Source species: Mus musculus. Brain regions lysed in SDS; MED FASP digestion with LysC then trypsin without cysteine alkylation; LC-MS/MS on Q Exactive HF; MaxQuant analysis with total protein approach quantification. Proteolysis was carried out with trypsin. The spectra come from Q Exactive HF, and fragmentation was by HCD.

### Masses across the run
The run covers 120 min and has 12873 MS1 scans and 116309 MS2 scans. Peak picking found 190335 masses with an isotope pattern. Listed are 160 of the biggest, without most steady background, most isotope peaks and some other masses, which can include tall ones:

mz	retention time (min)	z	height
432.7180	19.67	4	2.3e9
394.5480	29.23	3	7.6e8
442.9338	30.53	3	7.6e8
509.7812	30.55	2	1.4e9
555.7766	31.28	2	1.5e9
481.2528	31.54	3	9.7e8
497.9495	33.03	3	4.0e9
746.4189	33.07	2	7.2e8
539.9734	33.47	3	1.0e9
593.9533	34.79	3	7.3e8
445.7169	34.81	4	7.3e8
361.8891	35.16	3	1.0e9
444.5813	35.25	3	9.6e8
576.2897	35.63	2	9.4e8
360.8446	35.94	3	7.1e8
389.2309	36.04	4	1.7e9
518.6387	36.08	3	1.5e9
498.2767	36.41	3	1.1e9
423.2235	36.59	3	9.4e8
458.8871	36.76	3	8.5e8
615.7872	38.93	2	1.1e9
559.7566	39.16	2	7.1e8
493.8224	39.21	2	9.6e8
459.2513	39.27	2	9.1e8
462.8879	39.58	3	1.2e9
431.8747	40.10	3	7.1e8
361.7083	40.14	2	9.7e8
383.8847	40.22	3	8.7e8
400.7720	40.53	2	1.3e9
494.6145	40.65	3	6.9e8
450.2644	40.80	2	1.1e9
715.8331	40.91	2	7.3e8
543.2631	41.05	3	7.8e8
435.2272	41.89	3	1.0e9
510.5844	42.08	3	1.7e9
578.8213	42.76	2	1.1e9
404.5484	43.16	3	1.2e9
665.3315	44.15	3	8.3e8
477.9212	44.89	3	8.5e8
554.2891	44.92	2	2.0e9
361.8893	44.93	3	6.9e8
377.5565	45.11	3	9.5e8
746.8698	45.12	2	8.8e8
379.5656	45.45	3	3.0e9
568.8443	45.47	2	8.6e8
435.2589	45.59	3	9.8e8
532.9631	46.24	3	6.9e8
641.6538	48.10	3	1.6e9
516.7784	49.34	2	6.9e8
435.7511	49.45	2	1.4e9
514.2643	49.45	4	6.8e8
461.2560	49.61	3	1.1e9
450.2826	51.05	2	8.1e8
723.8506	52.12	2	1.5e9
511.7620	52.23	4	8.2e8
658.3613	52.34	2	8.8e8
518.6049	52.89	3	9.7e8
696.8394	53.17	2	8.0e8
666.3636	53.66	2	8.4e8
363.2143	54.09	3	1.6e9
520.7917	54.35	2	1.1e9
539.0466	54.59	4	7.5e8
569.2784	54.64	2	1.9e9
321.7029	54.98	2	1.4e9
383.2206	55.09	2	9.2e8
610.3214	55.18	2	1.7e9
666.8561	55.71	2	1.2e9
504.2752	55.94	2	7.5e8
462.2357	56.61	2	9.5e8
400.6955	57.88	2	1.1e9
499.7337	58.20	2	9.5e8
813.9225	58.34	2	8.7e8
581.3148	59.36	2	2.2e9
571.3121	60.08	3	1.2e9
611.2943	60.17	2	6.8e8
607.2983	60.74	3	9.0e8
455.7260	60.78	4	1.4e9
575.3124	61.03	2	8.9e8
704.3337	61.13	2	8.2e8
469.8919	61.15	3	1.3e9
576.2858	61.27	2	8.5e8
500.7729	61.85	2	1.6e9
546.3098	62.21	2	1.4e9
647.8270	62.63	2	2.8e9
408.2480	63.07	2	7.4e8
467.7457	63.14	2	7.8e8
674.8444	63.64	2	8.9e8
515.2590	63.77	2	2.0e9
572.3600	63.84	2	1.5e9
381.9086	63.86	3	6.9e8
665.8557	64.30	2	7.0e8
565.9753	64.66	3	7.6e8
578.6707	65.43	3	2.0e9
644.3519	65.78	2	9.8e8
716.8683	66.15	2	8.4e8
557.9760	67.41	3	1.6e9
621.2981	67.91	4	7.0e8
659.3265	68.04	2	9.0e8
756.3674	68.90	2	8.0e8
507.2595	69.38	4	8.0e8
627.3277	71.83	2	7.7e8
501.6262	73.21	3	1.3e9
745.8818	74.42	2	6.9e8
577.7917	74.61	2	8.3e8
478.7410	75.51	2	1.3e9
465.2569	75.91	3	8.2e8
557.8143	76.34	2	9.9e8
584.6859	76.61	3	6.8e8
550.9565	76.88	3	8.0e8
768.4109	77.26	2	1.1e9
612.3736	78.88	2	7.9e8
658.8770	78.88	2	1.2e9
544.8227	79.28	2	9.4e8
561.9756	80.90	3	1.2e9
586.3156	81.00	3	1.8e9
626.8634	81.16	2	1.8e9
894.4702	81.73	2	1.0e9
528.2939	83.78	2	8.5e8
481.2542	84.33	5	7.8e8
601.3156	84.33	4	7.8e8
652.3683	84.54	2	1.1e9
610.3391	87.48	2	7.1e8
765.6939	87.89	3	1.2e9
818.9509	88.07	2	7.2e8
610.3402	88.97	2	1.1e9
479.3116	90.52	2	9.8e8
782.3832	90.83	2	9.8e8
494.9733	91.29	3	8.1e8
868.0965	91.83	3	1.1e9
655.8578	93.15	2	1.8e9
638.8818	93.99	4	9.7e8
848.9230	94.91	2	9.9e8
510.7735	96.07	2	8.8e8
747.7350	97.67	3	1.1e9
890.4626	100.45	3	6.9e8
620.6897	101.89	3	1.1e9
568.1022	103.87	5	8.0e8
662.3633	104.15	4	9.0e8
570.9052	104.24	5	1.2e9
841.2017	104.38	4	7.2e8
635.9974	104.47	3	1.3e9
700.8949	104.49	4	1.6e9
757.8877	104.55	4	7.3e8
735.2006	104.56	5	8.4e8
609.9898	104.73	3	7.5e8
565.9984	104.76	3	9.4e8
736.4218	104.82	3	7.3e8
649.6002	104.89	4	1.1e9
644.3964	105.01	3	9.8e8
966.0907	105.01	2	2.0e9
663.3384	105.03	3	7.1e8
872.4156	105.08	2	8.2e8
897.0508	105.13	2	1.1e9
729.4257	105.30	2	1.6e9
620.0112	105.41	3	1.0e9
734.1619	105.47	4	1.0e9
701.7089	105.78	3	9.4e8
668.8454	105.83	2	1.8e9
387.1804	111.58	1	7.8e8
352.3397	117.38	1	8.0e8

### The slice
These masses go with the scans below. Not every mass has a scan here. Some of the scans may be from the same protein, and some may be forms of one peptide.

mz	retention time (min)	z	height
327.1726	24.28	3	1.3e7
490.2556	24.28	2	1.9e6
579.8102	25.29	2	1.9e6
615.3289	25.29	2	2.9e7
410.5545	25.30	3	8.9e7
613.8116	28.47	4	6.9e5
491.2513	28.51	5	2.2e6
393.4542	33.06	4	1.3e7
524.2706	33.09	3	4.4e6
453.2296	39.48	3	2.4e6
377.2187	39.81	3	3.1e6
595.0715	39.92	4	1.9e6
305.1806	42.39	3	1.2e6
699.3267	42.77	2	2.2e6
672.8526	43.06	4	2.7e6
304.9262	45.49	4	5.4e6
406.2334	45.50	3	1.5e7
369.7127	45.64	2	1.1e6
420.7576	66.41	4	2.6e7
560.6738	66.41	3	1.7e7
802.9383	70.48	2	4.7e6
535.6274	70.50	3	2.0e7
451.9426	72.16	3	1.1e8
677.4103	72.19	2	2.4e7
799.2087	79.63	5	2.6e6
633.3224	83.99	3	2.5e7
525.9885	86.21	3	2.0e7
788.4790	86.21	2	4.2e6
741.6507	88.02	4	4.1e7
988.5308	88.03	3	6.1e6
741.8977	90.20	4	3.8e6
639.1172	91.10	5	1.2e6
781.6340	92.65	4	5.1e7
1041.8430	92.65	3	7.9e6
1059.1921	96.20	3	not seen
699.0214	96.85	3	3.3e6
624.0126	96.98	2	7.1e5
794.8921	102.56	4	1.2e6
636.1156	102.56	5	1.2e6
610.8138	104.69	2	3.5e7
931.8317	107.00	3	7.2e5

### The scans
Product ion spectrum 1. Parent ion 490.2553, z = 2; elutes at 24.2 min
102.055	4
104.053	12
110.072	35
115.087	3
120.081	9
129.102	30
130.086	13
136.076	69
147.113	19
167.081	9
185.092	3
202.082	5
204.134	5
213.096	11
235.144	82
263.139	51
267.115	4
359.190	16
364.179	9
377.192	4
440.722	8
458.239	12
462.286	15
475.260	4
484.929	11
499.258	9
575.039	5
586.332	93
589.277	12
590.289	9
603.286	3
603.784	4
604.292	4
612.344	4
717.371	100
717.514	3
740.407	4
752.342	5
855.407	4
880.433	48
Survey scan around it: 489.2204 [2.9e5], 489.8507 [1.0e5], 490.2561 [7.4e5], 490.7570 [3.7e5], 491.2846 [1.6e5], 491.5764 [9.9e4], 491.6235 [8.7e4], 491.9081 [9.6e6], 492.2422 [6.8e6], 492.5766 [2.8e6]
Peak assignments:
717.371 → y6
586.332 → y5
235.144 → a2
136.076 → imm. Y
263.139 → b2
880.433 → y7
129.102 → y1-18
147.113 → y1
359.190 → y6(2+)
130.086 → y1-17
104.053 → imm. M
440.722 → y7(2+)
204.134 → y2
102.055 → imm. E
Suggested sequence: VYMPREGK, 0.99
From: Spectrin beta chain, non-erythrocytic 1 (Sptbn1, Q62261)

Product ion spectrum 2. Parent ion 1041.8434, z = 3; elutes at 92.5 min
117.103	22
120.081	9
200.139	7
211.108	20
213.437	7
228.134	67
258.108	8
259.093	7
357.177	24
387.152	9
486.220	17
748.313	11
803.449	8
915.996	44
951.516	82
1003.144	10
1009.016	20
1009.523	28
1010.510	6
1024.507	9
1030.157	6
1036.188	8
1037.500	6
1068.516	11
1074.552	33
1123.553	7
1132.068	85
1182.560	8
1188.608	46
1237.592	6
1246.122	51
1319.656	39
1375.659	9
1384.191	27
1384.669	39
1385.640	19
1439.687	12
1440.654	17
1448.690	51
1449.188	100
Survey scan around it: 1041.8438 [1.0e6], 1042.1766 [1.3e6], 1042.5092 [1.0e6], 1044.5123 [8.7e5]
Peak assignments:
1449.188 → y25(2+)+i
1132.068 → y20(2+)
951.516 → y17(2+)
228.134 → b2
1448.690 → y25(2+)
1246.122 → y22(2+)
1188.608 → y21(2+)
915.996 → y16(2+)
1319.656 → y23(2+)
1074.552 → y19(2+)
1009.523 → y18(2+)+i
1384.191 → y24(2+)
357.177 → b3
211.108 → b2-17
1009.016 → y18(2+)
486.220 → b4
1439.687 → y25-18(2+)
748.313 → b6
1375.659 → y24-17(2+)
120.081 → imm. F
387.152 → int QEE
258.108 → int QE
259.093 → int EE
200.139 → a2
1123.553 → y20-17(2+)
1237.592 → y22-17(2+)
Suggested sequence: VQEEFDIDMDAPETERAAVAIQSQFRK, 0.90
From: Calmodulin regulator protein PCP4 (Pcp4, P63054)

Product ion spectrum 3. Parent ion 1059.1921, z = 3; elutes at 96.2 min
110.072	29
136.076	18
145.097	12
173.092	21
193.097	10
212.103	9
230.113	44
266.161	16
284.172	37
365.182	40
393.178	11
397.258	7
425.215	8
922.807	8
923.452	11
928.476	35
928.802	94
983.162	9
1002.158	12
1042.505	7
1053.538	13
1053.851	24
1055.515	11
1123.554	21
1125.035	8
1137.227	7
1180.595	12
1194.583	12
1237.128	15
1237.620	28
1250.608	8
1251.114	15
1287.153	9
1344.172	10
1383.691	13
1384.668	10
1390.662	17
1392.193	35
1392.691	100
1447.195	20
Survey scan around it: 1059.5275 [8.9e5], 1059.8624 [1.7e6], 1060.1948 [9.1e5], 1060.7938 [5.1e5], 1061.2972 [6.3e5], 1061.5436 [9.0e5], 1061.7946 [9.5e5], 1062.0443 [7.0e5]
Peak assignments:
1392.691 → y24(2+)+i
230.113 → b3
365.182 → a4
284.172 → y2
1392.193 → y24(2+)
110.072 → imm. H
1237.620 → y21(2+)+i
1123.554 → y19(2+)
173.092 → b2
136.076 → imm. Y
266.161 → y2-18
1237.128 → y21(2+)
1383.691 → y24-17(2+)
145.097 → a2
393.178 → b4
212.103 → b3-18
425.215 → int PNVN
397.258 → y3
Suggested sequence: TAGYPNVNIHNFTTSWRDGMAFNALIHK, 0.90
From: Spectrin beta chain, non-erythrocytic 1 (Sptbn1, Q62261)

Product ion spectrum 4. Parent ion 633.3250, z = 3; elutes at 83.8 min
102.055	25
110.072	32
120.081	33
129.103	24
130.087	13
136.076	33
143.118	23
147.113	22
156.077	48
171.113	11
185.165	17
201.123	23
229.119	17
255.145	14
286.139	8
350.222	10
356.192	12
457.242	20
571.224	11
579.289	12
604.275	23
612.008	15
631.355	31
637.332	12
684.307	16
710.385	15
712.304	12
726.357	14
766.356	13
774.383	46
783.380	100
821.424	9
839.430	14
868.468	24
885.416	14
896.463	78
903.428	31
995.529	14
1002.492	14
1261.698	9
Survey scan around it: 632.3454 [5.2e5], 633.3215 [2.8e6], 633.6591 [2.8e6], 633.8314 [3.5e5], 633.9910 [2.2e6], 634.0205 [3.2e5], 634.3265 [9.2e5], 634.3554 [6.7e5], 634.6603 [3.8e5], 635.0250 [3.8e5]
Peak assignments: nothing assigned
Suggested sequence: none found

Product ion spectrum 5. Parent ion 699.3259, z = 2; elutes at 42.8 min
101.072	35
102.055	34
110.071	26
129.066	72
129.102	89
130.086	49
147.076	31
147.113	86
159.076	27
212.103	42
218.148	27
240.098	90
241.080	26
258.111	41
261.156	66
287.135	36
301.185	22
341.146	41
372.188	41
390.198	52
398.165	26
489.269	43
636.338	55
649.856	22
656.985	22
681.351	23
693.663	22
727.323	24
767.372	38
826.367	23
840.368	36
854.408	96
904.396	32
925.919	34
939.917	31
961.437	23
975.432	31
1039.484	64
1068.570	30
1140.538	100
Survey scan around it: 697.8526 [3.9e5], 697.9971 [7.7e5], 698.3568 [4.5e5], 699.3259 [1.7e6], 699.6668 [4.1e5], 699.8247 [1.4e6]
Peak assignments:
1140.538 → y10
854.408 → y7
240.098 → b2-18
129.102 → y1-18
147.113 → y1
261.156 → y2
1039.484 → y9
636.338 → y5
390.198 → y3
130.086 → y1-17
489.269 → y4
258.111 → b2
372.188 → y3-18
341.146 → b3-18
767.372 → y6
287.135 → int QTG
101.072 → imm. Q
102.055 → a1
159.076 → int TG
241.080 → b2-17
398.165 → b4-18
Suggested sequence: EQTGQSMFVENK, 0.99
From: G-protein coupled receptor family C group 5 member C (Gprc5c, Q8K3J9)

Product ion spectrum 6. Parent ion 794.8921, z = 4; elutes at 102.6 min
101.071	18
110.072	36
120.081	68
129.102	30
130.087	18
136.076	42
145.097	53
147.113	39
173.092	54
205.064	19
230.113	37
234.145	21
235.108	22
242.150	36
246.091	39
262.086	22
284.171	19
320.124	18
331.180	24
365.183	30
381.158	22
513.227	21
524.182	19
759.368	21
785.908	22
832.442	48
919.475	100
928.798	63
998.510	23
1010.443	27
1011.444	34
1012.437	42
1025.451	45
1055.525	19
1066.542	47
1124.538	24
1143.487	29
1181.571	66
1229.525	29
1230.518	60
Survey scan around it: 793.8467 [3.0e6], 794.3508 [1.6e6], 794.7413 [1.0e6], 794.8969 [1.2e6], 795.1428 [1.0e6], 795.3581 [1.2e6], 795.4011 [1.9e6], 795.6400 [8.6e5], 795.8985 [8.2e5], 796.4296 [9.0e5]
Peak assignments:
120.081 → imm. F
928.798 → y24(3+)
173.092 → b2
145.097 → a2
136.076 → imm. Y
147.113 → y1
230.113 → b3
110.072 → imm. H
129.102 → y1-18
284.171 → y2
1055.525 → y18(2+)
130.087 → y1-17
Suggested sequence: TAGYPNVNIHN[+0.9840]FTTSWRDGMAFNALIHK, 0.25; TAGYPNVNIHNFTTSWRDGMAFN[+0.9840]ALIHK, 0.15; something else, 0.60
The fragments leave the site open.
From: Spectrin beta chain, non-erythrocytic 1 (Sptbn1, Q62261), if the peptide is right

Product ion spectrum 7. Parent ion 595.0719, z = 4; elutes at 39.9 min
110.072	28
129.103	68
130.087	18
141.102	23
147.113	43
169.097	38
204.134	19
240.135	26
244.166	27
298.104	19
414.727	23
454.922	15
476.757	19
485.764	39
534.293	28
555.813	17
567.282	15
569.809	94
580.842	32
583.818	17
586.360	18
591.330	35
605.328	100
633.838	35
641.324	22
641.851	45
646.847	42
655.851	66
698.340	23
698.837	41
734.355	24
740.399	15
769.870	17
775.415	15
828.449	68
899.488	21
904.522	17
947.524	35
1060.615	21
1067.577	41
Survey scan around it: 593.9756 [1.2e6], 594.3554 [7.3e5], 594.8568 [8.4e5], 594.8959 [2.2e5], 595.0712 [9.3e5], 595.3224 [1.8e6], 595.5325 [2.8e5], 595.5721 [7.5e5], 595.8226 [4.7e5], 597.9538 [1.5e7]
Peak assignments:
605.328 → b14(2+)
569.809 → b13(2+)
129.103 → y1-18
828.449 → y8
655.851 → b15(2+)
147.113 → y1
646.847 → b15-18(2+)
1067.577 → b12
485.764 → b11(2+)
169.097 → int PA
534.293 → b12(2+)
244.166 → y2
240.135 → int PAA
141.102 → int PA-28
414.727 → y8(2+)
899.488 → y9
476.757 → b11-18(2+)
130.087 → y1-17
775.415 → b18(2+)
Suggested sequence: ARRAASAAGASPAATPAAPESGTIPK, 0.90
From: Alkyldihydroxyacetonephosphate synthase, peroxisomal (Agps, Q8C0I1)

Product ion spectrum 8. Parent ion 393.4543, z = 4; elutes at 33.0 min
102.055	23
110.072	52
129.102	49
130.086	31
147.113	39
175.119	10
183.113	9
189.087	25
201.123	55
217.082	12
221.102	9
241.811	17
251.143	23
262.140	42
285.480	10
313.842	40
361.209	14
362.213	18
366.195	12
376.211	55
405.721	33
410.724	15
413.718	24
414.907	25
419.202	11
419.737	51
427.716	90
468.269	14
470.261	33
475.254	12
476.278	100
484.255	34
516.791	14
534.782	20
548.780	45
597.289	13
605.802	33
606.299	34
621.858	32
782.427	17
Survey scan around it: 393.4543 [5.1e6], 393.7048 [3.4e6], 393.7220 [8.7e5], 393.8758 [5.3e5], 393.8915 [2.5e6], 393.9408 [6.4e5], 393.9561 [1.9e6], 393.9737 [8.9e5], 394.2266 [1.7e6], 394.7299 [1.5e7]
Peak assignments:
427.716 → b7(2+)
376.211 → b6(2+)
110.072 → imm. H
129.102 → y1-18
548.780 → b9(2+)
262.140 → y2
147.113 → y1
484.255 → b8(2+)
606.299 → b10(2+)+i
605.802 → b10(2+)
130.086 → y1-17
251.143 → b4(2+)
102.055 → imm. E
361.209 → y3
597.289 → b10-17(2+)
475.254 → y4
419.202 → b7-17(2+)
285.480 → b7(3+)
Suggested sequence: GRMRIHCLENVDK, 0.99
From: Spectrin beta chain, non-erythrocytic 1 (Sptbn1, Q62261)

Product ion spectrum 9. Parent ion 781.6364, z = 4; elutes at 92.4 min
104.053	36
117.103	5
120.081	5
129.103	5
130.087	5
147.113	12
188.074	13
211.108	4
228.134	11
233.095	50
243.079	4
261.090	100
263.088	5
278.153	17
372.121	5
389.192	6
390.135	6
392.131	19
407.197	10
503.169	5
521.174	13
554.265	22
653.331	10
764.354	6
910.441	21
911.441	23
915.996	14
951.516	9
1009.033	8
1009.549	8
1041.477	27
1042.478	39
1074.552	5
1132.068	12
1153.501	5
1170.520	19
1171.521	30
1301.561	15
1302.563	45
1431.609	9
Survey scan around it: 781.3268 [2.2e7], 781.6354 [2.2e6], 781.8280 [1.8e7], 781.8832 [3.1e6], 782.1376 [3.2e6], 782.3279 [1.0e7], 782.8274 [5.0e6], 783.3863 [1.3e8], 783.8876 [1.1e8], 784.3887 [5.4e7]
Same neutral mass as scan 2, at another charge and at about the same time. The peaks in common include that scan's b2, y16(2+), y17(2+), y18(2+), y19(2+) and y20(2+).
Peak assignments:
104.053 → imm. M
915.996 → y16(2+)
1132.068 → y20(2+)
147.113 → y1
228.134 → b2
951.516 → y17(2+)
1009.033 → y18(2+)
130.087 → y1-17
1074.552 → y19(2+)
129.103 → y1-18
120.081 → imm. F
211.108 → b2-17
Suggested sequence: VQEEFDIDMDAPETERAAVAIQSQFRK, 0.90
From: Calmodulin regulator protein PCP4 (Pcp4, P63054)

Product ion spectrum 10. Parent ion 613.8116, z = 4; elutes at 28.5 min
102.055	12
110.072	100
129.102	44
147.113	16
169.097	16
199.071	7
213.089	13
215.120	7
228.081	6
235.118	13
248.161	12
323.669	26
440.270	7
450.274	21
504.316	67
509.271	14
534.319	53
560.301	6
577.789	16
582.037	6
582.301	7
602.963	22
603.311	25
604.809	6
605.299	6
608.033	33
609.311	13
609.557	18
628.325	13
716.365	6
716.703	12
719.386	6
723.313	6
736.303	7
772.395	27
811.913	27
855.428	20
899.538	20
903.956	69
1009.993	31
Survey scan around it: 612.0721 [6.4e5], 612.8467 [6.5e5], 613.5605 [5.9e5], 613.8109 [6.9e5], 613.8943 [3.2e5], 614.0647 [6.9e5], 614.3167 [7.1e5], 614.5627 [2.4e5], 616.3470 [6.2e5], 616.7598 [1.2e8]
Peak assignments:
110.072 → imm. H
903.956 → y16(2+)
504.316 → y8(2+)
129.102 → y1-18
1009.993 → y18(2+)
772.395 → y21(3+)
811.913 → y14(2+)
323.669 → b6(2+)
855.428 → y15(2+)
609.557 → p-17(4+)
169.097 → int PA
147.113 → y1
509.271 → int PAKPD
628.325 → b6-18
609.311 → p-18(4+)
213.089 → int PD
235.118 → b2
102.055 → imm. E
716.703 → y19(3+)+i
716.365 → y19(3+)
723.313 → b14(2+)
Suggested sequence: HPAKPDPSGECNPDLRLRGHQK, 0.90
From: Histone-binding protein RBBP7 (Rbbp7, Q60973)

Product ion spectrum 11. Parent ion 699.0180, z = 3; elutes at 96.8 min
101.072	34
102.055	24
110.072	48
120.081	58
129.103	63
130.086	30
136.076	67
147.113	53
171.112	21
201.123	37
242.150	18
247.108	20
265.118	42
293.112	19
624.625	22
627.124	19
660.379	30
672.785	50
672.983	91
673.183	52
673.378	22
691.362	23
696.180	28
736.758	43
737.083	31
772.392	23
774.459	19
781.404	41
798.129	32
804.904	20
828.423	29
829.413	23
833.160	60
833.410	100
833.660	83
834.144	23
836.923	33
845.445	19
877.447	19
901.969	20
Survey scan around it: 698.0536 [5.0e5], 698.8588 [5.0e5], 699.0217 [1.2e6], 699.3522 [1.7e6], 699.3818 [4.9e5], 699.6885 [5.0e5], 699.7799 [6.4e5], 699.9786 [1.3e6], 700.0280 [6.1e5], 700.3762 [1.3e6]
Peak assignments:
136.076 → imm. Y
129.103 → y1-18
120.081 → imm. F
147.113 → y1
265.118 → a2
781.404 → y12(2+)
101.072 → imm. Q
836.923 → y13-17(2+)
130.086 → y1-17
102.055 → a1
772.392 → y12-18(2+)
901.969 → y14(2+)
845.445 → y13(2+)
293.112 → b2
Suggested sequence: EYLQEQLEQLQREFNK, 0.90
From: NF-kappa-B essential modulator (Ikbkg, O88522)

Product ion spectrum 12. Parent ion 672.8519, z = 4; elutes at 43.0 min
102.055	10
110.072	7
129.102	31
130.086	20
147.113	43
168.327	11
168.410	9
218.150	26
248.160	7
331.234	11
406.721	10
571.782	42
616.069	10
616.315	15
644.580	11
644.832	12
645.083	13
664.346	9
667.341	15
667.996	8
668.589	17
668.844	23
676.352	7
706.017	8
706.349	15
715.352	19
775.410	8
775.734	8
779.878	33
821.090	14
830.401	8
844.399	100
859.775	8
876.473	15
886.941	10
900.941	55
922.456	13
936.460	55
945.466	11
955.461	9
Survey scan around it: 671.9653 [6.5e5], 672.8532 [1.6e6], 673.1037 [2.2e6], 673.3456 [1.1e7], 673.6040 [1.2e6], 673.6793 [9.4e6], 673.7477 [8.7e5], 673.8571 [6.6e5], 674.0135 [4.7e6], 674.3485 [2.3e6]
Peak assignments:
147.113 → y1
129.102 → y1-18
668.844 → p-17(4+)+i
130.086 → y1-17
715.352 → b18(3+)
668.589 → p-17(4+)
616.315 → y21(4+)+i
821.090 → y21(3+)
645.083 → y22(4+)+2i
644.832 → y22(4+)+i
644.580 → y22(4+)
616.069 → y21(4+)
102.055 → imm. E
955.461 → b16(2+)
775.410 → y20(3+)
248.160 → y2
110.072 → imm. H
Suggested sequence: INHEGEVNRARYMPQNPHIIATK, 0.80; something else, 0.20
From: Histone-binding protein RBBP7 (Rbbp7, Q60973), if the peptide is right

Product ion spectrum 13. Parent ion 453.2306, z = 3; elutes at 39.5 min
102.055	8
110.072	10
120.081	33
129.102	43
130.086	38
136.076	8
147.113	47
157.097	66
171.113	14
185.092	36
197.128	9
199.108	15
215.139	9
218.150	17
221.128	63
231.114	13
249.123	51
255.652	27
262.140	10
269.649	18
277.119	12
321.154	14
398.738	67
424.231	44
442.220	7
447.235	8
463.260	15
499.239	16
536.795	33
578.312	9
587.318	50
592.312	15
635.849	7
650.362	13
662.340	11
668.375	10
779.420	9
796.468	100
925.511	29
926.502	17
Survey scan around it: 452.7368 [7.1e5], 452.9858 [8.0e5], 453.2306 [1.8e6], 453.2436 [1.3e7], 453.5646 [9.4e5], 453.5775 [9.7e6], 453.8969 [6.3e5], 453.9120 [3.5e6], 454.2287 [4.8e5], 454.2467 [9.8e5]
Relative to scan 8, the neutral mass is about 213.12 Da lighter. The peaks in common include scan 8's y1 and y2. Shifted by that mass, divided by the ion's charge: scan 8's b6(2+) to 269.649 (b4(2+) here), b7(2+) to 321.154 (b5(2+) here), b9(2+) to 442.220 (b7(2+) here), b10(2+) to 499.239 (b8(2+) here).
Peak assignments:
147.113 → y1
129.102 → y1-18
130.086 → y1-17
269.649 → b4(2+)
499.239 → b8(2+)
321.154 → b5(2+)
262.140 → y2
110.072 → imm. H
102.055 → imm. E
442.220 → b7(2+)
Suggested sequence: MRIHCLENVDK, 0.99
From: Spectrin beta chain, non-erythrocytic 1 (Sptbn1, Q62261) (or a close relative)

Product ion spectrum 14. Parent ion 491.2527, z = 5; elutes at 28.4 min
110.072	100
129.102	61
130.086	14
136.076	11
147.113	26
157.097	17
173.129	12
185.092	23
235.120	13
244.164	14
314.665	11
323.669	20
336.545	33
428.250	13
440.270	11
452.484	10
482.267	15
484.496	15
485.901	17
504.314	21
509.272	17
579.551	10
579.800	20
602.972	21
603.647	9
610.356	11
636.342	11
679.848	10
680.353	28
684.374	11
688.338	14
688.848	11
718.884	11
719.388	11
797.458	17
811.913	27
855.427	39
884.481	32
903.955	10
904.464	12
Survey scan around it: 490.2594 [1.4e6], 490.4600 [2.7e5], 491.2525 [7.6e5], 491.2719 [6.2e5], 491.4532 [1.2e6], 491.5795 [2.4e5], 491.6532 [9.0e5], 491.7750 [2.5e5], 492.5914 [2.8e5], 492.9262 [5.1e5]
The same neutral mass as scan 10, in a different charge state and at about the same time. The peaks in common include that scan's b2, b6(2+), y1, y8(2+), y14(2+), y15(2+) and y16(2+).
Peak assignments:
110.072 → imm. H
129.102 → y1-18
855.427 → y15(2+)
336.545 → y8(3+)
811.913 → y14(2+)
147.113 → y1
185.092 → int PS
504.314 → y8(2+)
602.972 → y16(3+)
323.669 → b6(2+)
157.097 → int PS-28
509.272 → int PAKPD
130.086 → y1-17
235.120 → b2
904.464 → y16(2+)+i
610.356 → y10(2+)
314.665 → b6-18(2+)
719.388 → y12(2+)+i
718.884 → y12(2+)
903.955 → y16(2+)
Suggested sequence: HPAKPDPSGECNPDLRLRGHQK, 0.90
From: Histone-binding protein RBBP7 (Rbbp7, Q60973)

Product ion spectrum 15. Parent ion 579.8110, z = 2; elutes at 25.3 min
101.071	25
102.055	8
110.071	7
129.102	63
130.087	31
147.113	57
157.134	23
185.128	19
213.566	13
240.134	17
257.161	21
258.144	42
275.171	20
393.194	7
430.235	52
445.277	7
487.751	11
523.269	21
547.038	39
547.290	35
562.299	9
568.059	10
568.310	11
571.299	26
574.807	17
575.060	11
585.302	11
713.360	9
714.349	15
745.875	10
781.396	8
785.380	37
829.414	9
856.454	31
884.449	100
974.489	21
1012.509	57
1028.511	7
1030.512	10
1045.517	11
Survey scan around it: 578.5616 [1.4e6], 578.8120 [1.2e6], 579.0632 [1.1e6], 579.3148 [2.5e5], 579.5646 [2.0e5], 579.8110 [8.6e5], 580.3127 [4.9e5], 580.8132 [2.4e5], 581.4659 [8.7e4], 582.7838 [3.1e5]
Peak assignments:
884.449 → b8
129.102 → y1-18
1012.509 → b9
147.113 → y1
430.235 → y7(2+)
258.144 → y2-17
785.380 → b7
856.454 → a8
130.087 → y1-17
571.299 → p-17(2+)
101.071 → imm. Q
157.134 → a2
257.161 → y2-18
974.489 → y8
523.269 → y9(2+)
275.171 → y2
185.128 → b2
714.349 → b6
585.302 → b5
1045.517 → y9
487.751 → y8(2+)
102.055 → imm. E
1028.511 → y9-17
393.194 → b7(2+)
445.277 → y4
Suggested sequence: LADEREAVQK, 0.99
From: Spectrin beta chain, non-erythrocytic 1 (Sptbn1, Q62261)

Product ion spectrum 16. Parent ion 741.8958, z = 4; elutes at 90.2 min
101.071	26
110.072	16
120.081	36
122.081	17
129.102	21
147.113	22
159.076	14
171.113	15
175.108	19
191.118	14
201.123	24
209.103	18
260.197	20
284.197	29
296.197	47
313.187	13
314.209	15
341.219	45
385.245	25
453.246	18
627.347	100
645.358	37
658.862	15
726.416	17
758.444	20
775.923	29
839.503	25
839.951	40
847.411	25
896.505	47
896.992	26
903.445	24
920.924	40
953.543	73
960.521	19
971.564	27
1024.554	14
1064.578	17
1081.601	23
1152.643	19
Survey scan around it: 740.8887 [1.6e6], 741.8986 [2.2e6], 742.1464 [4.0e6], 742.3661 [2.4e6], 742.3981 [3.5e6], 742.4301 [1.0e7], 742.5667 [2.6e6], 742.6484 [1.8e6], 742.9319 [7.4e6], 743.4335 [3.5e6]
Peak assignments:
341.219 → y3
839.951 → y14(2+)
120.081 → imm. F
775.923 → y13(2+)
101.071 → imm. Q
147.113 → y1
129.102 → y1-18
960.521 → y16(2+)
171.113 → y3(2+)
191.118 → a2
1024.554 → y17(2+)
313.187 → int LQA
Suggested sequence: FAN[+0.9840]SLVGVQQQLQAFNTYRTVEKPPK, 0.70; something else, 0.30
From: Spectrin beta chain, non-erythrocytic 1 (Sptbn1, Q62261), if the peptide is right

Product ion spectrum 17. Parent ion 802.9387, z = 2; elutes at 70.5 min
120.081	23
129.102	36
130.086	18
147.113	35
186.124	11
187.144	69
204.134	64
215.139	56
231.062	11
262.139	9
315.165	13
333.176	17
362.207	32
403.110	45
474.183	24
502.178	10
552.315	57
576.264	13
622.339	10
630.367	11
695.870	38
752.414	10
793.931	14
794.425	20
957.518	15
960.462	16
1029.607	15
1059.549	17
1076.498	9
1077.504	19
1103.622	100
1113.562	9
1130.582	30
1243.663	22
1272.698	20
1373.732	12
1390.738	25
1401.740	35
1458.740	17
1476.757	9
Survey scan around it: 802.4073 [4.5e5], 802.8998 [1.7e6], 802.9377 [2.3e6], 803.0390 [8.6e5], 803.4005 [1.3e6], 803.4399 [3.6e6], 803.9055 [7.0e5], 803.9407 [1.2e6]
Peak assignments:
187.144 → a2
204.134 → y2
215.139 → b2
695.870 → y12(2+)
129.102 → y1-18
1401.740 → b12
147.113 → y1
362.207 → b3
1130.582 → y10
1390.738 → y12
120.081 → imm. F
1243.663 → y11
1272.698 → b11
794.425 → p-17(2+)
130.086 → y1-17
333.176 → y3
1059.549 → y9
960.462 → y8
1029.607 → b9
793.931 → p-18(2+)
576.264 → y5
315.165 → y3-18
186.124 → y2-18
502.178 → int ENEE
622.339 → y11(2+)
752.414 → y13(2+)
1113.562 → y10-17
Suggested sequence: TLFLAVRVENEEGK, 0.99
From: Activator of 90 kDa heat shock protein ATPase homolog 1 (Ahsa1, Q8BK64)

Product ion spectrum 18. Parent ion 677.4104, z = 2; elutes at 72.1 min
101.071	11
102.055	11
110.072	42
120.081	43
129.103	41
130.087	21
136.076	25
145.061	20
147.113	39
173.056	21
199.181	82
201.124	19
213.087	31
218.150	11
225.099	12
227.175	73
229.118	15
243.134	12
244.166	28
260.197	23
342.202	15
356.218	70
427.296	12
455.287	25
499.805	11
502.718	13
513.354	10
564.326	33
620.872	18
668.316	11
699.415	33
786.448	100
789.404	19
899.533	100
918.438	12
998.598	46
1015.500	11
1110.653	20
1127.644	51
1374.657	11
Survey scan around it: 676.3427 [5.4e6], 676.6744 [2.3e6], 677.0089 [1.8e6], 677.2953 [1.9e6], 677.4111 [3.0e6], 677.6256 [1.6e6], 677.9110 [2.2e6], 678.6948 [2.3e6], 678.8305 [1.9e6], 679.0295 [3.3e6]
Peak assignments:
899.533 → y8
786.448 → y7
199.181 → a2
227.175 → b2
356.218 → b3
1127.644 → y10
998.598 → y9
129.103 → y1-18
147.113 → y1
564.326 → y10(2+)
699.415 → y6
244.166 → y2
455.287 → b4
130.087 → y1-17
145.061 → int SG
1110.653 → b10
201.124 → int LS
620.872 → y11(2+)
229.118 → int EV
342.202 → int LEV
243.134 → int LE
102.055 → imm. E
499.805 → y9(2+)
513.354 → y4
Suggested sequence: LLEVLSGERLPK, 0.85; LLEVISGERLPK, 0.15
Leucine and isoleucine cannot be told apart here.
From: Spectrin beta chain, non-erythrocytic 1 (Sptbn1, Q62261) (or a close relative)

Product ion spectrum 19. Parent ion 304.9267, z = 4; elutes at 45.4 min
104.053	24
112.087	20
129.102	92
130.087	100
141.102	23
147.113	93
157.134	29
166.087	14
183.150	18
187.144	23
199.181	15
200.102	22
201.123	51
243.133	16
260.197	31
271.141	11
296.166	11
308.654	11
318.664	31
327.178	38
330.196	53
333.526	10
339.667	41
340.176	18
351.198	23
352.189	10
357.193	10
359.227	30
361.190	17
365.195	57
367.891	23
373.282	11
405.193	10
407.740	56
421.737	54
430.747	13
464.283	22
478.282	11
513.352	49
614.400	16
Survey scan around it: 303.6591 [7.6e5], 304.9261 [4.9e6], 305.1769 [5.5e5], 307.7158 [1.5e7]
Peak assignments:
130.087 → y1-17
147.113 → y1
129.102 → y1-18
330.196 → y8(3+)
201.123 → a2
260.197 → y2
359.227 → y6(2+)
104.053 → imm. M
187.144 → y3(2+)
367.891 → y9(3+)
112.087 → imm. R-17
373.282 → y3
357.193 → b6(2+)
Suggested sequence: DLRDGRMLIK, 0.99
From: Spectrin beta chain, non-erythrocytic 1 (Sptbn1, Q62261) (or a close relative)

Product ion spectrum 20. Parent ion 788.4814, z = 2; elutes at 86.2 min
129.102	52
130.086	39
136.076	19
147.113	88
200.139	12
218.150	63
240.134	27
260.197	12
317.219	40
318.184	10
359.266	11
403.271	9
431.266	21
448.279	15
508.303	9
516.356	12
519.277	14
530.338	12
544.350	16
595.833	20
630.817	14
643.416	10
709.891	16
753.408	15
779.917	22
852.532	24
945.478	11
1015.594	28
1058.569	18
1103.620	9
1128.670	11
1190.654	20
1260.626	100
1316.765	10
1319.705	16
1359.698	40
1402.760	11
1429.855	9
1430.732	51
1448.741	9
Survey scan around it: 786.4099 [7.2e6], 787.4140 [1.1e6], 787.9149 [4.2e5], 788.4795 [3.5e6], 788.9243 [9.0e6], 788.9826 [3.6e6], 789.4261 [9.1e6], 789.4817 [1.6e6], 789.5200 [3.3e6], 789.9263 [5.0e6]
Peak assignments:
147.113 → y1
129.102 → y1-18
130.086 → y1-17
1015.594 → b9
852.532 → b8
136.076 → imm. Y
448.279 → y4
260.197 → y2
1128.670 → b10
1316.765 → b12
508.303 → b9(2+)
1429.855 → b13
Suggested sequence: LLREAVGIYISTLK, 0.90
From: Activator of 90 kDa heat shock protein ATPase homolog 1 (Ahsa1, Q8BK64)
Another precursor seems to contribute: ASVESCIRVLSDVAK (2+), giving y2 218.150, y3 317.219, y5 519.277, b10 1058.569, y10 1103.620, y11 1190.654, b12 1260.626, y12 1319.705, b13 1359.698, b14 1430.732

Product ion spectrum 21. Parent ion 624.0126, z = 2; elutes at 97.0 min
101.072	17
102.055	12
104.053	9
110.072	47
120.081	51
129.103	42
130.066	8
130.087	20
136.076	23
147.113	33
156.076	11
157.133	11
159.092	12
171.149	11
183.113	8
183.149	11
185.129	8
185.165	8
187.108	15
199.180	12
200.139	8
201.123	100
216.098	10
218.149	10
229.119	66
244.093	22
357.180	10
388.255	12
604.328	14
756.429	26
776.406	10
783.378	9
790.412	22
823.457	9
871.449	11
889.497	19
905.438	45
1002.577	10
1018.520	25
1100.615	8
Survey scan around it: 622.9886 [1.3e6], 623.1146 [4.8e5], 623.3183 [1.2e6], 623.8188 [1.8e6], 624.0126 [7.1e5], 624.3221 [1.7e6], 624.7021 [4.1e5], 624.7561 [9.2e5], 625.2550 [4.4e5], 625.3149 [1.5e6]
Peak assignments: nothing assigned
Suggested sequence: unassigned

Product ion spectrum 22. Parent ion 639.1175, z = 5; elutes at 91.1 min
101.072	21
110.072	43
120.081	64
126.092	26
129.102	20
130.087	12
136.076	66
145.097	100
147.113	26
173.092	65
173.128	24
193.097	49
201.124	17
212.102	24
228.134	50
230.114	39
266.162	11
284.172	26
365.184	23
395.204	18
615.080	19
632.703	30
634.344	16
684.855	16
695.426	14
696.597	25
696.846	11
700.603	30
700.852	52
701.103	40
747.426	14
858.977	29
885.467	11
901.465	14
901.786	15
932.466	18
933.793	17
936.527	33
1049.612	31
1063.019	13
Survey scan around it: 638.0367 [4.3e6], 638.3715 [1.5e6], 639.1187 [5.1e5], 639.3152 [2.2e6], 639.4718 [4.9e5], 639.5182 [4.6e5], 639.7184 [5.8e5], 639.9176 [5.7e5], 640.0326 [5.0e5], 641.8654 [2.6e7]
Compared with scan 3, the neutral mass is about 16.00 Da heavier. Shared peaks include that scan's b2, b3 and y2.
Peak assignments:
145.097 → a2
136.076 → imm. Y
173.092 → b2
120.081 → imm. F
228.134 → int NI
110.072 → imm. H
230.114 → b3
147.113 → y1
284.172 → y2
212.102 → b3-18
129.102 → y1-18
932.466 → y16(2+)
933.793 → y24(3+)
695.426 → y6
1063.019 → y18(2+)
130.087 → y1-17
266.162 → y2-18
Suggested sequence: TAGYPNVNIHNFTTSWRDGM[+15.9949]AFNALIHK, 0.90
From: Spectrin beta chain, non-erythrocytic 1 (Sptbn1, Q62261)

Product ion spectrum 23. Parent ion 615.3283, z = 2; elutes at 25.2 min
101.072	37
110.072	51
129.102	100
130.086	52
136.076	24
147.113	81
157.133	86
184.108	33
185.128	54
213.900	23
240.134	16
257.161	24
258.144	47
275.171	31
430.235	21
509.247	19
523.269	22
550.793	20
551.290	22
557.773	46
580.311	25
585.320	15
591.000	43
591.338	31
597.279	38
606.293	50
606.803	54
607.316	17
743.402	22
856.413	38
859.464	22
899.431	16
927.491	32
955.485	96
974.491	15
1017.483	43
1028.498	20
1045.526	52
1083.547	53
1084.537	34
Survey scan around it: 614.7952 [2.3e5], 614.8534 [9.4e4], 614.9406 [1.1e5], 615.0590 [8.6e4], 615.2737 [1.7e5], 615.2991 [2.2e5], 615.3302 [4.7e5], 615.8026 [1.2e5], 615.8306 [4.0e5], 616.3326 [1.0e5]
Compared with scan 15, the neutral mass is about 71.03 Da heavier. The two peak together, so the shorter may have broken off the longer in the ion source. Shared peaks include scan 15's y1, y2, y7(2+), y8, y9 and y9(2+). Moved by the same mass: that scan's b7 to 856.413 (b8 here), b8 to 955.485 (b9 here), b9 to 1083.547 (b10 here).
Peak assignments:
129.102 → y1-18
955.485 → b9
157.133 → a2
147.113 → y1
185.128 → b2
1083.547 → b10
1045.526 → y9
130.086 → y1-17
258.144 → y2-17
856.413 → b8
101.072 → imm. Q
927.491 → a9
275.171 → y2
257.161 → y2-18
859.464 → y7
523.269 → y9(2+)
430.235 → y7(2+)
1028.498 → y9-17
974.491 → y8
Suggested sequence: ALADEREAVQK, 0.99
From: Spectrin beta chain, non-erythrocytic 1 (Sptbn1, Q62261)

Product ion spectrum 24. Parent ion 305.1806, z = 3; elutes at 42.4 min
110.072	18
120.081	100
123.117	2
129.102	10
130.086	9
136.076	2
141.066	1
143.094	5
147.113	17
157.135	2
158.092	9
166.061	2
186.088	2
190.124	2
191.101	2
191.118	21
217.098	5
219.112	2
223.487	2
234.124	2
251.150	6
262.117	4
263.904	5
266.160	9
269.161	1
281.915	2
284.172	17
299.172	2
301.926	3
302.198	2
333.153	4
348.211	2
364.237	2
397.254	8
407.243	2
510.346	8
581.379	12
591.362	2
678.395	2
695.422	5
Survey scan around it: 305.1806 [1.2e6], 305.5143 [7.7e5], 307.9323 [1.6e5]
Compared with scan 22, this peptide measures about 2278.03 Da lighter. Shared peaks include scan 22's y1, y2 and y6.
Peak assignments:
120.081 → imm. F
191.118 → a2
110.072 → imm. H
147.113 → y1
284.172 → y2
581.379 → y5
129.102 → y1-18
266.160 → y2-18
158.092 → int NA-28
130.086 → y1-17
397.254 → y3
510.346 → y4
251.150 → int IH
695.422 → y6
262.117 → int FN
333.153 → b3
186.088 → int NA
219.112 → b2
348.211 → y6(2+)
299.172 → p-18(3+)
364.237 → int LIH
234.124 → int FN-28
678.395 → y6-17
Suggested sequence: AFNALIHK, 0.99
From: Spectrin beta chain, non-erythrocytic 1 (Sptbn1, Q62261) (or a close relative)

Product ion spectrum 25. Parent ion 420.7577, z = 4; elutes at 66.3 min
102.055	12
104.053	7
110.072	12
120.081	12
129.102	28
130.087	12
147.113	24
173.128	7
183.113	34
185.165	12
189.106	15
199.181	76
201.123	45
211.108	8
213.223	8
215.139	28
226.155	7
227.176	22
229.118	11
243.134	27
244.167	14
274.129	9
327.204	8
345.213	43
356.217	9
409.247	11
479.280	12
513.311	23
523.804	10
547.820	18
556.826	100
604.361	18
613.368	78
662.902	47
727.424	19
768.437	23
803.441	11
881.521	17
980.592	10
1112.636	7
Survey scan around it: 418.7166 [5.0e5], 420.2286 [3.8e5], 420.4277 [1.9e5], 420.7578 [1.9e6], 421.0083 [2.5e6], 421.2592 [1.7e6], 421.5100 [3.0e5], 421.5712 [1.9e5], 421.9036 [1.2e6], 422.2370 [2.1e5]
Compared with scan 18, the neutral mass is about 326.20 Da heavier. Shared peaks include scan 18's b2, b3 and y1. Shifted by that mass, divided by the ion's charge: that scan's y7 to 1112.636 (y10 here), y9(2+) to 662.902 (y12(2+) here), y10(2+) to 727.424 (y13(2+) here).
Peak assignments:
556.826 → y10(2+)
613.368 → y11(2+)
199.181 → a2
662.902 → y12(2+)
201.123 → int LS
345.213 → y3
183.113 → int LS-18
129.102 → y1-18
215.139 → int LE-28
243.134 → int LE
147.113 → y1
513.311 → y9(2+)
227.176 → b2
727.424 → y13(2+)
547.820 → y10-18(2+)
604.361 → b11(2+)
102.055 → imm. E
130.087 → y1-17
229.118 → int EV
409.247 → y11(3+)
356.217 → b3
211.108 → int EV-18
327.204 → y3-18
1112.636 → y10
173.128 → int LS-28
226.155 → int PK
Suggested sequence: LLEVLSGERLPKPTK, 0.99
From: Spectrin beta chain, non-erythrocytic 1 (Sptbn1, Q62261)

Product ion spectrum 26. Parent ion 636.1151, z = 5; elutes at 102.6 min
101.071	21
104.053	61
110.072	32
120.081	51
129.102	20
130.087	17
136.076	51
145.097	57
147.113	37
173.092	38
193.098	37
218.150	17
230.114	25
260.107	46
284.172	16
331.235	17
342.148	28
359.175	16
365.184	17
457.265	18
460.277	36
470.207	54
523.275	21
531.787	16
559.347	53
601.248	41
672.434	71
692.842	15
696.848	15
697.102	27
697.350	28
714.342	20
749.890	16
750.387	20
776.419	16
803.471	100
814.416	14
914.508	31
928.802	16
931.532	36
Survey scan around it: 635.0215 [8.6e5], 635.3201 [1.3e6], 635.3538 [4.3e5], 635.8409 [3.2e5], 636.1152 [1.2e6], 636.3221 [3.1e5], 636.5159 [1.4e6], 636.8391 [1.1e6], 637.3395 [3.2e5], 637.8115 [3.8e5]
Peak assignments:
104.053 → imm. M
145.097 → a2
120.081 → imm. F
136.076 → imm. Y
260.107 → int GMA
173.092 → b2
147.113 → y1
110.072 → imm. H
914.508 → y8
230.114 → b3
523.275 → y9(2+)
129.102 → y1-18
130.087 → y1-17
928.802 → y24(3+)
284.172 → y2
Suggested sequence: TAGYPNVNIHNFTTSWRDGMAFN[+0.9840]ALIHK, 0.45; TAGYPNVNIHN[+0.9840]FTTSWRDGMAFNALIHK, 0.10; TAGYPNVN[+0.9840]IHNFTTSWRDGMAFNALIHK, 0.10; TAGYPN[+0.9840]VNIHNFTTSWRDGMAFNALIHK, 0.10; something else, 0.25
The fragments leave the site open.
From: Spectrin beta chain, non-erythrocytic 1 (Sptbn1, Q62261), if the peptide is right

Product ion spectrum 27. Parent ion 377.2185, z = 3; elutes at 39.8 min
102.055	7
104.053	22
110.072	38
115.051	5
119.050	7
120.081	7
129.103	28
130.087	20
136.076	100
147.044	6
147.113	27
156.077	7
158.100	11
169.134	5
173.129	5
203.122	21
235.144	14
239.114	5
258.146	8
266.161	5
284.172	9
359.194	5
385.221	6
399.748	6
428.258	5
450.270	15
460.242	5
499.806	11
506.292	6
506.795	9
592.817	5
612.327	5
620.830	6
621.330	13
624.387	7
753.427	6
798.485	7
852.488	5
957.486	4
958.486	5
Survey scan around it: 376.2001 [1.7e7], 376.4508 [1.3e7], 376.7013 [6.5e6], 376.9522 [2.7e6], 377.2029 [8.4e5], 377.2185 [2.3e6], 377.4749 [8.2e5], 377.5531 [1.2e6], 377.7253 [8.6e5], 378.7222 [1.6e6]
Peak assignments:
129.103 → y1-18
147.113 → y1
104.053 → imm. M
203.122 → a2
130.087 → y1-17
450.270 → y8(2+)
499.806 → y9(2+)
258.146 → y2-18
102.055 → imm. E
798.485 → y7
399.748 → y7(2+)
Suggested sequence: MVTPRGVIEK, 0.90
From: Alkyldihydroxyacetonephosphate synthase, peroxisomal (Agps, Q8C0I1)

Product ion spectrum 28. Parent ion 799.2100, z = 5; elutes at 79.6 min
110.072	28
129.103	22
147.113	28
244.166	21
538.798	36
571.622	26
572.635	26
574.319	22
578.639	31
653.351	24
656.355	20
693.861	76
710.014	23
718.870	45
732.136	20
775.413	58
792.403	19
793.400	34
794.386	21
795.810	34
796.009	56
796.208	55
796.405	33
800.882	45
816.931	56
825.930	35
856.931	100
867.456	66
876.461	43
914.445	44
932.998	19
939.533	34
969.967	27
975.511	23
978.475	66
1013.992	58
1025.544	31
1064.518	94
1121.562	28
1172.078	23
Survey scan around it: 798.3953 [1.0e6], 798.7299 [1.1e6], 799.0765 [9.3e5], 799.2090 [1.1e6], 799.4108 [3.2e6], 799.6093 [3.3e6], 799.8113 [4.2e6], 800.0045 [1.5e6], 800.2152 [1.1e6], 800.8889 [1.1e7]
Peak assignments: nothing assigned
Suggested sequence: unknown

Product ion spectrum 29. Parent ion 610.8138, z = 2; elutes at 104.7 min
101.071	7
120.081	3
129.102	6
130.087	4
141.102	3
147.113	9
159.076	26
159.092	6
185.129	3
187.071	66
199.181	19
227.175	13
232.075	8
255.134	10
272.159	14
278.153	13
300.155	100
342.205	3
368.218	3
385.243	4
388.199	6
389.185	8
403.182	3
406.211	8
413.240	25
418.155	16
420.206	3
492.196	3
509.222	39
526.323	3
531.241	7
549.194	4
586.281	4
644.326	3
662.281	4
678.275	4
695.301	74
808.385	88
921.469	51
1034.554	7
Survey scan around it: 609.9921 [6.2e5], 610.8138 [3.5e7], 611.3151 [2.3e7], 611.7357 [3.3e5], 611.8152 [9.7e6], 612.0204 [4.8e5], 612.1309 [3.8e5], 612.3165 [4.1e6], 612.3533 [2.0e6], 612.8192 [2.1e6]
Peak assignments:
300.155 → b3
808.385 → y6
695.301 → y5
187.071 → b2
921.469 → y7
509.222 → y4
159.076 → a2
413.240 → b4
199.181 → int LL-28
418.155 → int WCQ
272.159 → a3
227.175 → int LL
278.153 → y2
147.113 → y1
406.211 → y3
389.185 → y3-17
232.075 → int CQ
1034.554 → y8
531.241 → int LWCQ
101.071 → imm. Q
159.092 → imm. W
388.199 → y3-18
129.102 → y1-18
385.243 → a4
130.087 → y1-17
678.275 → y5-17
549.194 → int WCQM
403.182 → int LWC
185.129 → int AL
526.323 → b5
492.196 → y4-17
Suggested sequence: DALLLWCQMK, 0.99
From: Spectrin beta chain, non-erythrocytic 1 (Sptbn1, Q62261) (or a close relative)

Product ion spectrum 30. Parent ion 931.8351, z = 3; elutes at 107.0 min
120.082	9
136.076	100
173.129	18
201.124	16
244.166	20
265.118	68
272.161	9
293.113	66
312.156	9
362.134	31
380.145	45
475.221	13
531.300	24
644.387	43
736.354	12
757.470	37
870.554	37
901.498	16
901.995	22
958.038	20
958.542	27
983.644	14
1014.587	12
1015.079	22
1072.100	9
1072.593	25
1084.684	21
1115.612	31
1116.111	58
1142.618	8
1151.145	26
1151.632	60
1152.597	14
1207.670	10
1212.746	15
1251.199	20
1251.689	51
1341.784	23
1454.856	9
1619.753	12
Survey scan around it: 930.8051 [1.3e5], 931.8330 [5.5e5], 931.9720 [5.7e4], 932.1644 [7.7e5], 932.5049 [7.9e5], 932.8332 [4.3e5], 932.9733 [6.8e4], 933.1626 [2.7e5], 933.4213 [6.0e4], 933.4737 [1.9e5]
Peak assignments:
136.076 → imm. Y
265.118 → a2
293.113 → b2
1116.111 → y18(2+)+i
380.145 → b3
644.387 → y5
870.554 → y7
757.470 → y6
1115.612 → y18(2+)
362.134 → b3-18
958.542 → y15(2+)+i
1151.145 → y19(2+)
531.300 → y4
1341.784 → y11
901.995 → y14(2+)+i
1084.684 → y9
1251.199 → y21(2+)
958.038 → y15(2+)
173.129 → int SL-28
201.124 → int SL
901.498 → y14(2+)
1212.746 → y10
983.644 → y8
475.221 → b4-18
1014.587 → y16(2+)
1207.670 → y20(2+)
1072.100 → y17(2+)
1454.856 → y12
272.161 → int SLA
1142.618 → y19-17(2+)
Suggested sequence: YESLASDLLEW[+31.9898]IEQTIIILNNRK, 0.85; something else, 0.15
From: Spectrin beta chain, non-erythrocytic 1 (Sptbn1, Q62261)

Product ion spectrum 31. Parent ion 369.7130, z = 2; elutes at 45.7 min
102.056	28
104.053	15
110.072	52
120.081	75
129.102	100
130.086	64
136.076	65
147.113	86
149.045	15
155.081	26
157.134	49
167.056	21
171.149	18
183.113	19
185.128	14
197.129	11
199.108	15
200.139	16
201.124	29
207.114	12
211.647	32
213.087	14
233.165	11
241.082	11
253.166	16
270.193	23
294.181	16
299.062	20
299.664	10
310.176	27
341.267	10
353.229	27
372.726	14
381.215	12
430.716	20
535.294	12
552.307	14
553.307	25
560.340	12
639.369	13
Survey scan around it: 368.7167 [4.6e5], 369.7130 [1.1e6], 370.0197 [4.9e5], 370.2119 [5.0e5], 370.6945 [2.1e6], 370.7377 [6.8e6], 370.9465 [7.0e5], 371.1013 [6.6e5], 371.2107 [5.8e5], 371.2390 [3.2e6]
Peak assignments: nothing assigned
Suggested sequence: unassigned

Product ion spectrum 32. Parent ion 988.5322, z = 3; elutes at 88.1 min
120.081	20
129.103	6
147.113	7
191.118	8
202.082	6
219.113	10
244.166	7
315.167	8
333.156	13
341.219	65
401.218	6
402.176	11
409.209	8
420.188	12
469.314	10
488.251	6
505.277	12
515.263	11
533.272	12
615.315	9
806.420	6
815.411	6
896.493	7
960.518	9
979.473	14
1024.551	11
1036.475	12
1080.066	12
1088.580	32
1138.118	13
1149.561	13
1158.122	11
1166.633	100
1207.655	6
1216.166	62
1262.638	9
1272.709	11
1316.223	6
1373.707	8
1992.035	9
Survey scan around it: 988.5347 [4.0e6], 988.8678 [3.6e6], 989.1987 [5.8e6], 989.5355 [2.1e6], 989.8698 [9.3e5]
Peak assignments:
1166.633 → y20(2+)
341.219 → y3
1216.166 → y21(2+)
1088.580 → y18(2+)
120.081 → imm. F
333.156 → b3
1138.118 → y19(2+)
1080.066 → y18-17(2+)
420.188 → b4
505.277 → a5
533.272 → b5
1272.709 → y22(2+)
1158.122 → y20-17(2+)
515.263 → b5-18
1024.551 → y17(2+)
402.176 → b4-18
219.113 → b2
469.314 → y4
960.518 → y16(2+)
615.315 → b6-17
315.167 → int NSL
191.118 → a2
244.166 → y2
896.493 → y15(2+)
147.113 → y1
129.103 → y1-18
1316.223 → y23(2+)
1207.655 → y21-17(2+)
202.082 → int NS
Suggested sequence: FANSLVGVQQQLQAFNTYRTVEKPPK, 0.99
From: Spectrin beta chain, non-erythrocytic 1 (Sptbn1, Q62261)

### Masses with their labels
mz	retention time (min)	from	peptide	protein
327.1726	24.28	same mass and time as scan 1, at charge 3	VYMPREGK	Sptbn1
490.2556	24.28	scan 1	VYMPREGK	Sptbn1
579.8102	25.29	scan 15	LADEREAVQK	Sptbn1
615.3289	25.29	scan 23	ALADEREAVQK	Sptbn1
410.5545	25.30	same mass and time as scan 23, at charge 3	ALADEREAVQK	Sptbn1
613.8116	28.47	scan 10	HPAKPDPSGECNPDLRLRGHQK	Rbbp7
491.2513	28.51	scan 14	HPAKPDPSGECNPDLRLRGHQK	Rbbp7
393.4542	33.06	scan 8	GRMRIHCLENVDK	Sptbn1
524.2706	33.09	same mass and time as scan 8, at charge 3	GRMRIHCLENVDK	Sptbn1
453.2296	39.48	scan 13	MRIHCLENVDK	Sptbn1 (or a close relative)
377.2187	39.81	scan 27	MVTPRGVIEK	Agps
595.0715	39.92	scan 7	ARRAASAAGASPAATPAAPESGTIPK	Agps
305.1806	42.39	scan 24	AFNALIHK	Sptbn1 (or a close relative)
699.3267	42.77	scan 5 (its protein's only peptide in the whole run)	EQTGQSMFVENK	Gprc5c (rests on one peptide)
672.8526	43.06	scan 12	INHEGEVNRARYMPQNPHIIATK (uncertain)	Rbbp7, if the peptide is right
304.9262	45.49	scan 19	DLRDGRMLIK	Sptbn1 (or a close relative)
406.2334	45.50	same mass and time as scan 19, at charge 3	DLRDGRMLIK	Sptbn1 (or a close relative)
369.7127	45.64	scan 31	unknown	-
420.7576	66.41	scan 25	LLEVLSGERLPKPTK	Sptbn1
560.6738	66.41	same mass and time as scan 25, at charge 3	LLEVLSGERLPKPTK	Sptbn1
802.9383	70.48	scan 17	TLFLAVRVENEEGK	Ahsa1
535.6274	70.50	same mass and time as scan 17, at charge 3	TLFLAVRVENEEGK	Ahsa1
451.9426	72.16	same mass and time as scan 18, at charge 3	LLEVLSGERLPK	Sptbn1 (or a close relative)
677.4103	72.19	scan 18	LLEVLSGERLPK	Sptbn1 (or a close relative)
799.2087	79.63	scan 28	unknown	-
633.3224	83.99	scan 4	unknown	-
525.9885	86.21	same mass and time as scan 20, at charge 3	LLREAVGIYISTLK	Ahsa1
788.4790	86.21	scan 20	LLREAVGIYISTLK	Ahsa1
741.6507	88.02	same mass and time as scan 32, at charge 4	FANSLVGVQQQLQAFNTYRTVEKPPK	Sptbn1
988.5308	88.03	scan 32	FANSLVGVQQQLQAFNTYRTVEKPPK	Sptbn1
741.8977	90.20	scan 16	FAN[+0.9840]SLVGVQQQLQAFNTYRTVEKPPK (uncertain)	Sptbn1, if the peptide is right
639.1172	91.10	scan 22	TAGYPNVNIHNFTTSWRDGM[+15.9949]AFNALIHK	Sptbn1
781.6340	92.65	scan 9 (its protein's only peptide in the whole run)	VQEEFDIDMDAPETERAAVAIQSQFRK	Pcp4 (rests on one peptide)
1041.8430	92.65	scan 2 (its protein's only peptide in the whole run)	VQEEFDIDMDAPETERAAVAIQSQFRK	Pcp4 (rests on one peptide)
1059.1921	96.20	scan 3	TAGYPNVNIHNFTTSWRDGMAFNALIHK	Sptbn1
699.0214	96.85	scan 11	EYLQEQLEQLQREFNK	Ikbkg
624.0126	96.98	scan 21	unknown	-
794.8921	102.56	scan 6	TAGYPNVNIHN[+0.9840]FTTSWRDGMAFNALIHK (only a guess)	Sptbn1, if the peptide is right
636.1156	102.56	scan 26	TAGYPNVNIHNFTTSWRDGMAFN[+0.9840]ALIHK (only a guess)	Sptbn1, if the peptide is right
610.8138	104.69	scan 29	DALLLWCQMK	Sptbn1 (or a close relative)
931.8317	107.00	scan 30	YESLASDLLEW[+31.9898]IEQTIIILNNRK	Sptbn1

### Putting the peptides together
- Scans 1, 3, 8, 13, 15, 18, 19, 22, 23, 24, 25, 29, 30 and 32: 13 peptides of Spectrin beta chain, non-erythrocytic 1 (Sptbn1, Q62261). These scans cover residues 47-57, 81-118, 177-214, 307-355 and 380-387 of its 2363 residues. 5 of the peptides could also come from a close relative. Scans 6, 16 and 26 may belong here too.
- Scans 7 and 27: 2 peptides of Alkyldihydroxyacetonephosphate synthase, peroxisomal (Agps, Q8C0I1). These scans cover residues 47-72 and 325-334 of its 645 residues.
- Scans 17 and 20: 2 peptides of Activator of 90 kDa heat shock protein ATPase homolog 1 (Ahsa1, Q8BK64). These scans cover residues 42-55 and 143-156 of its 338 residues.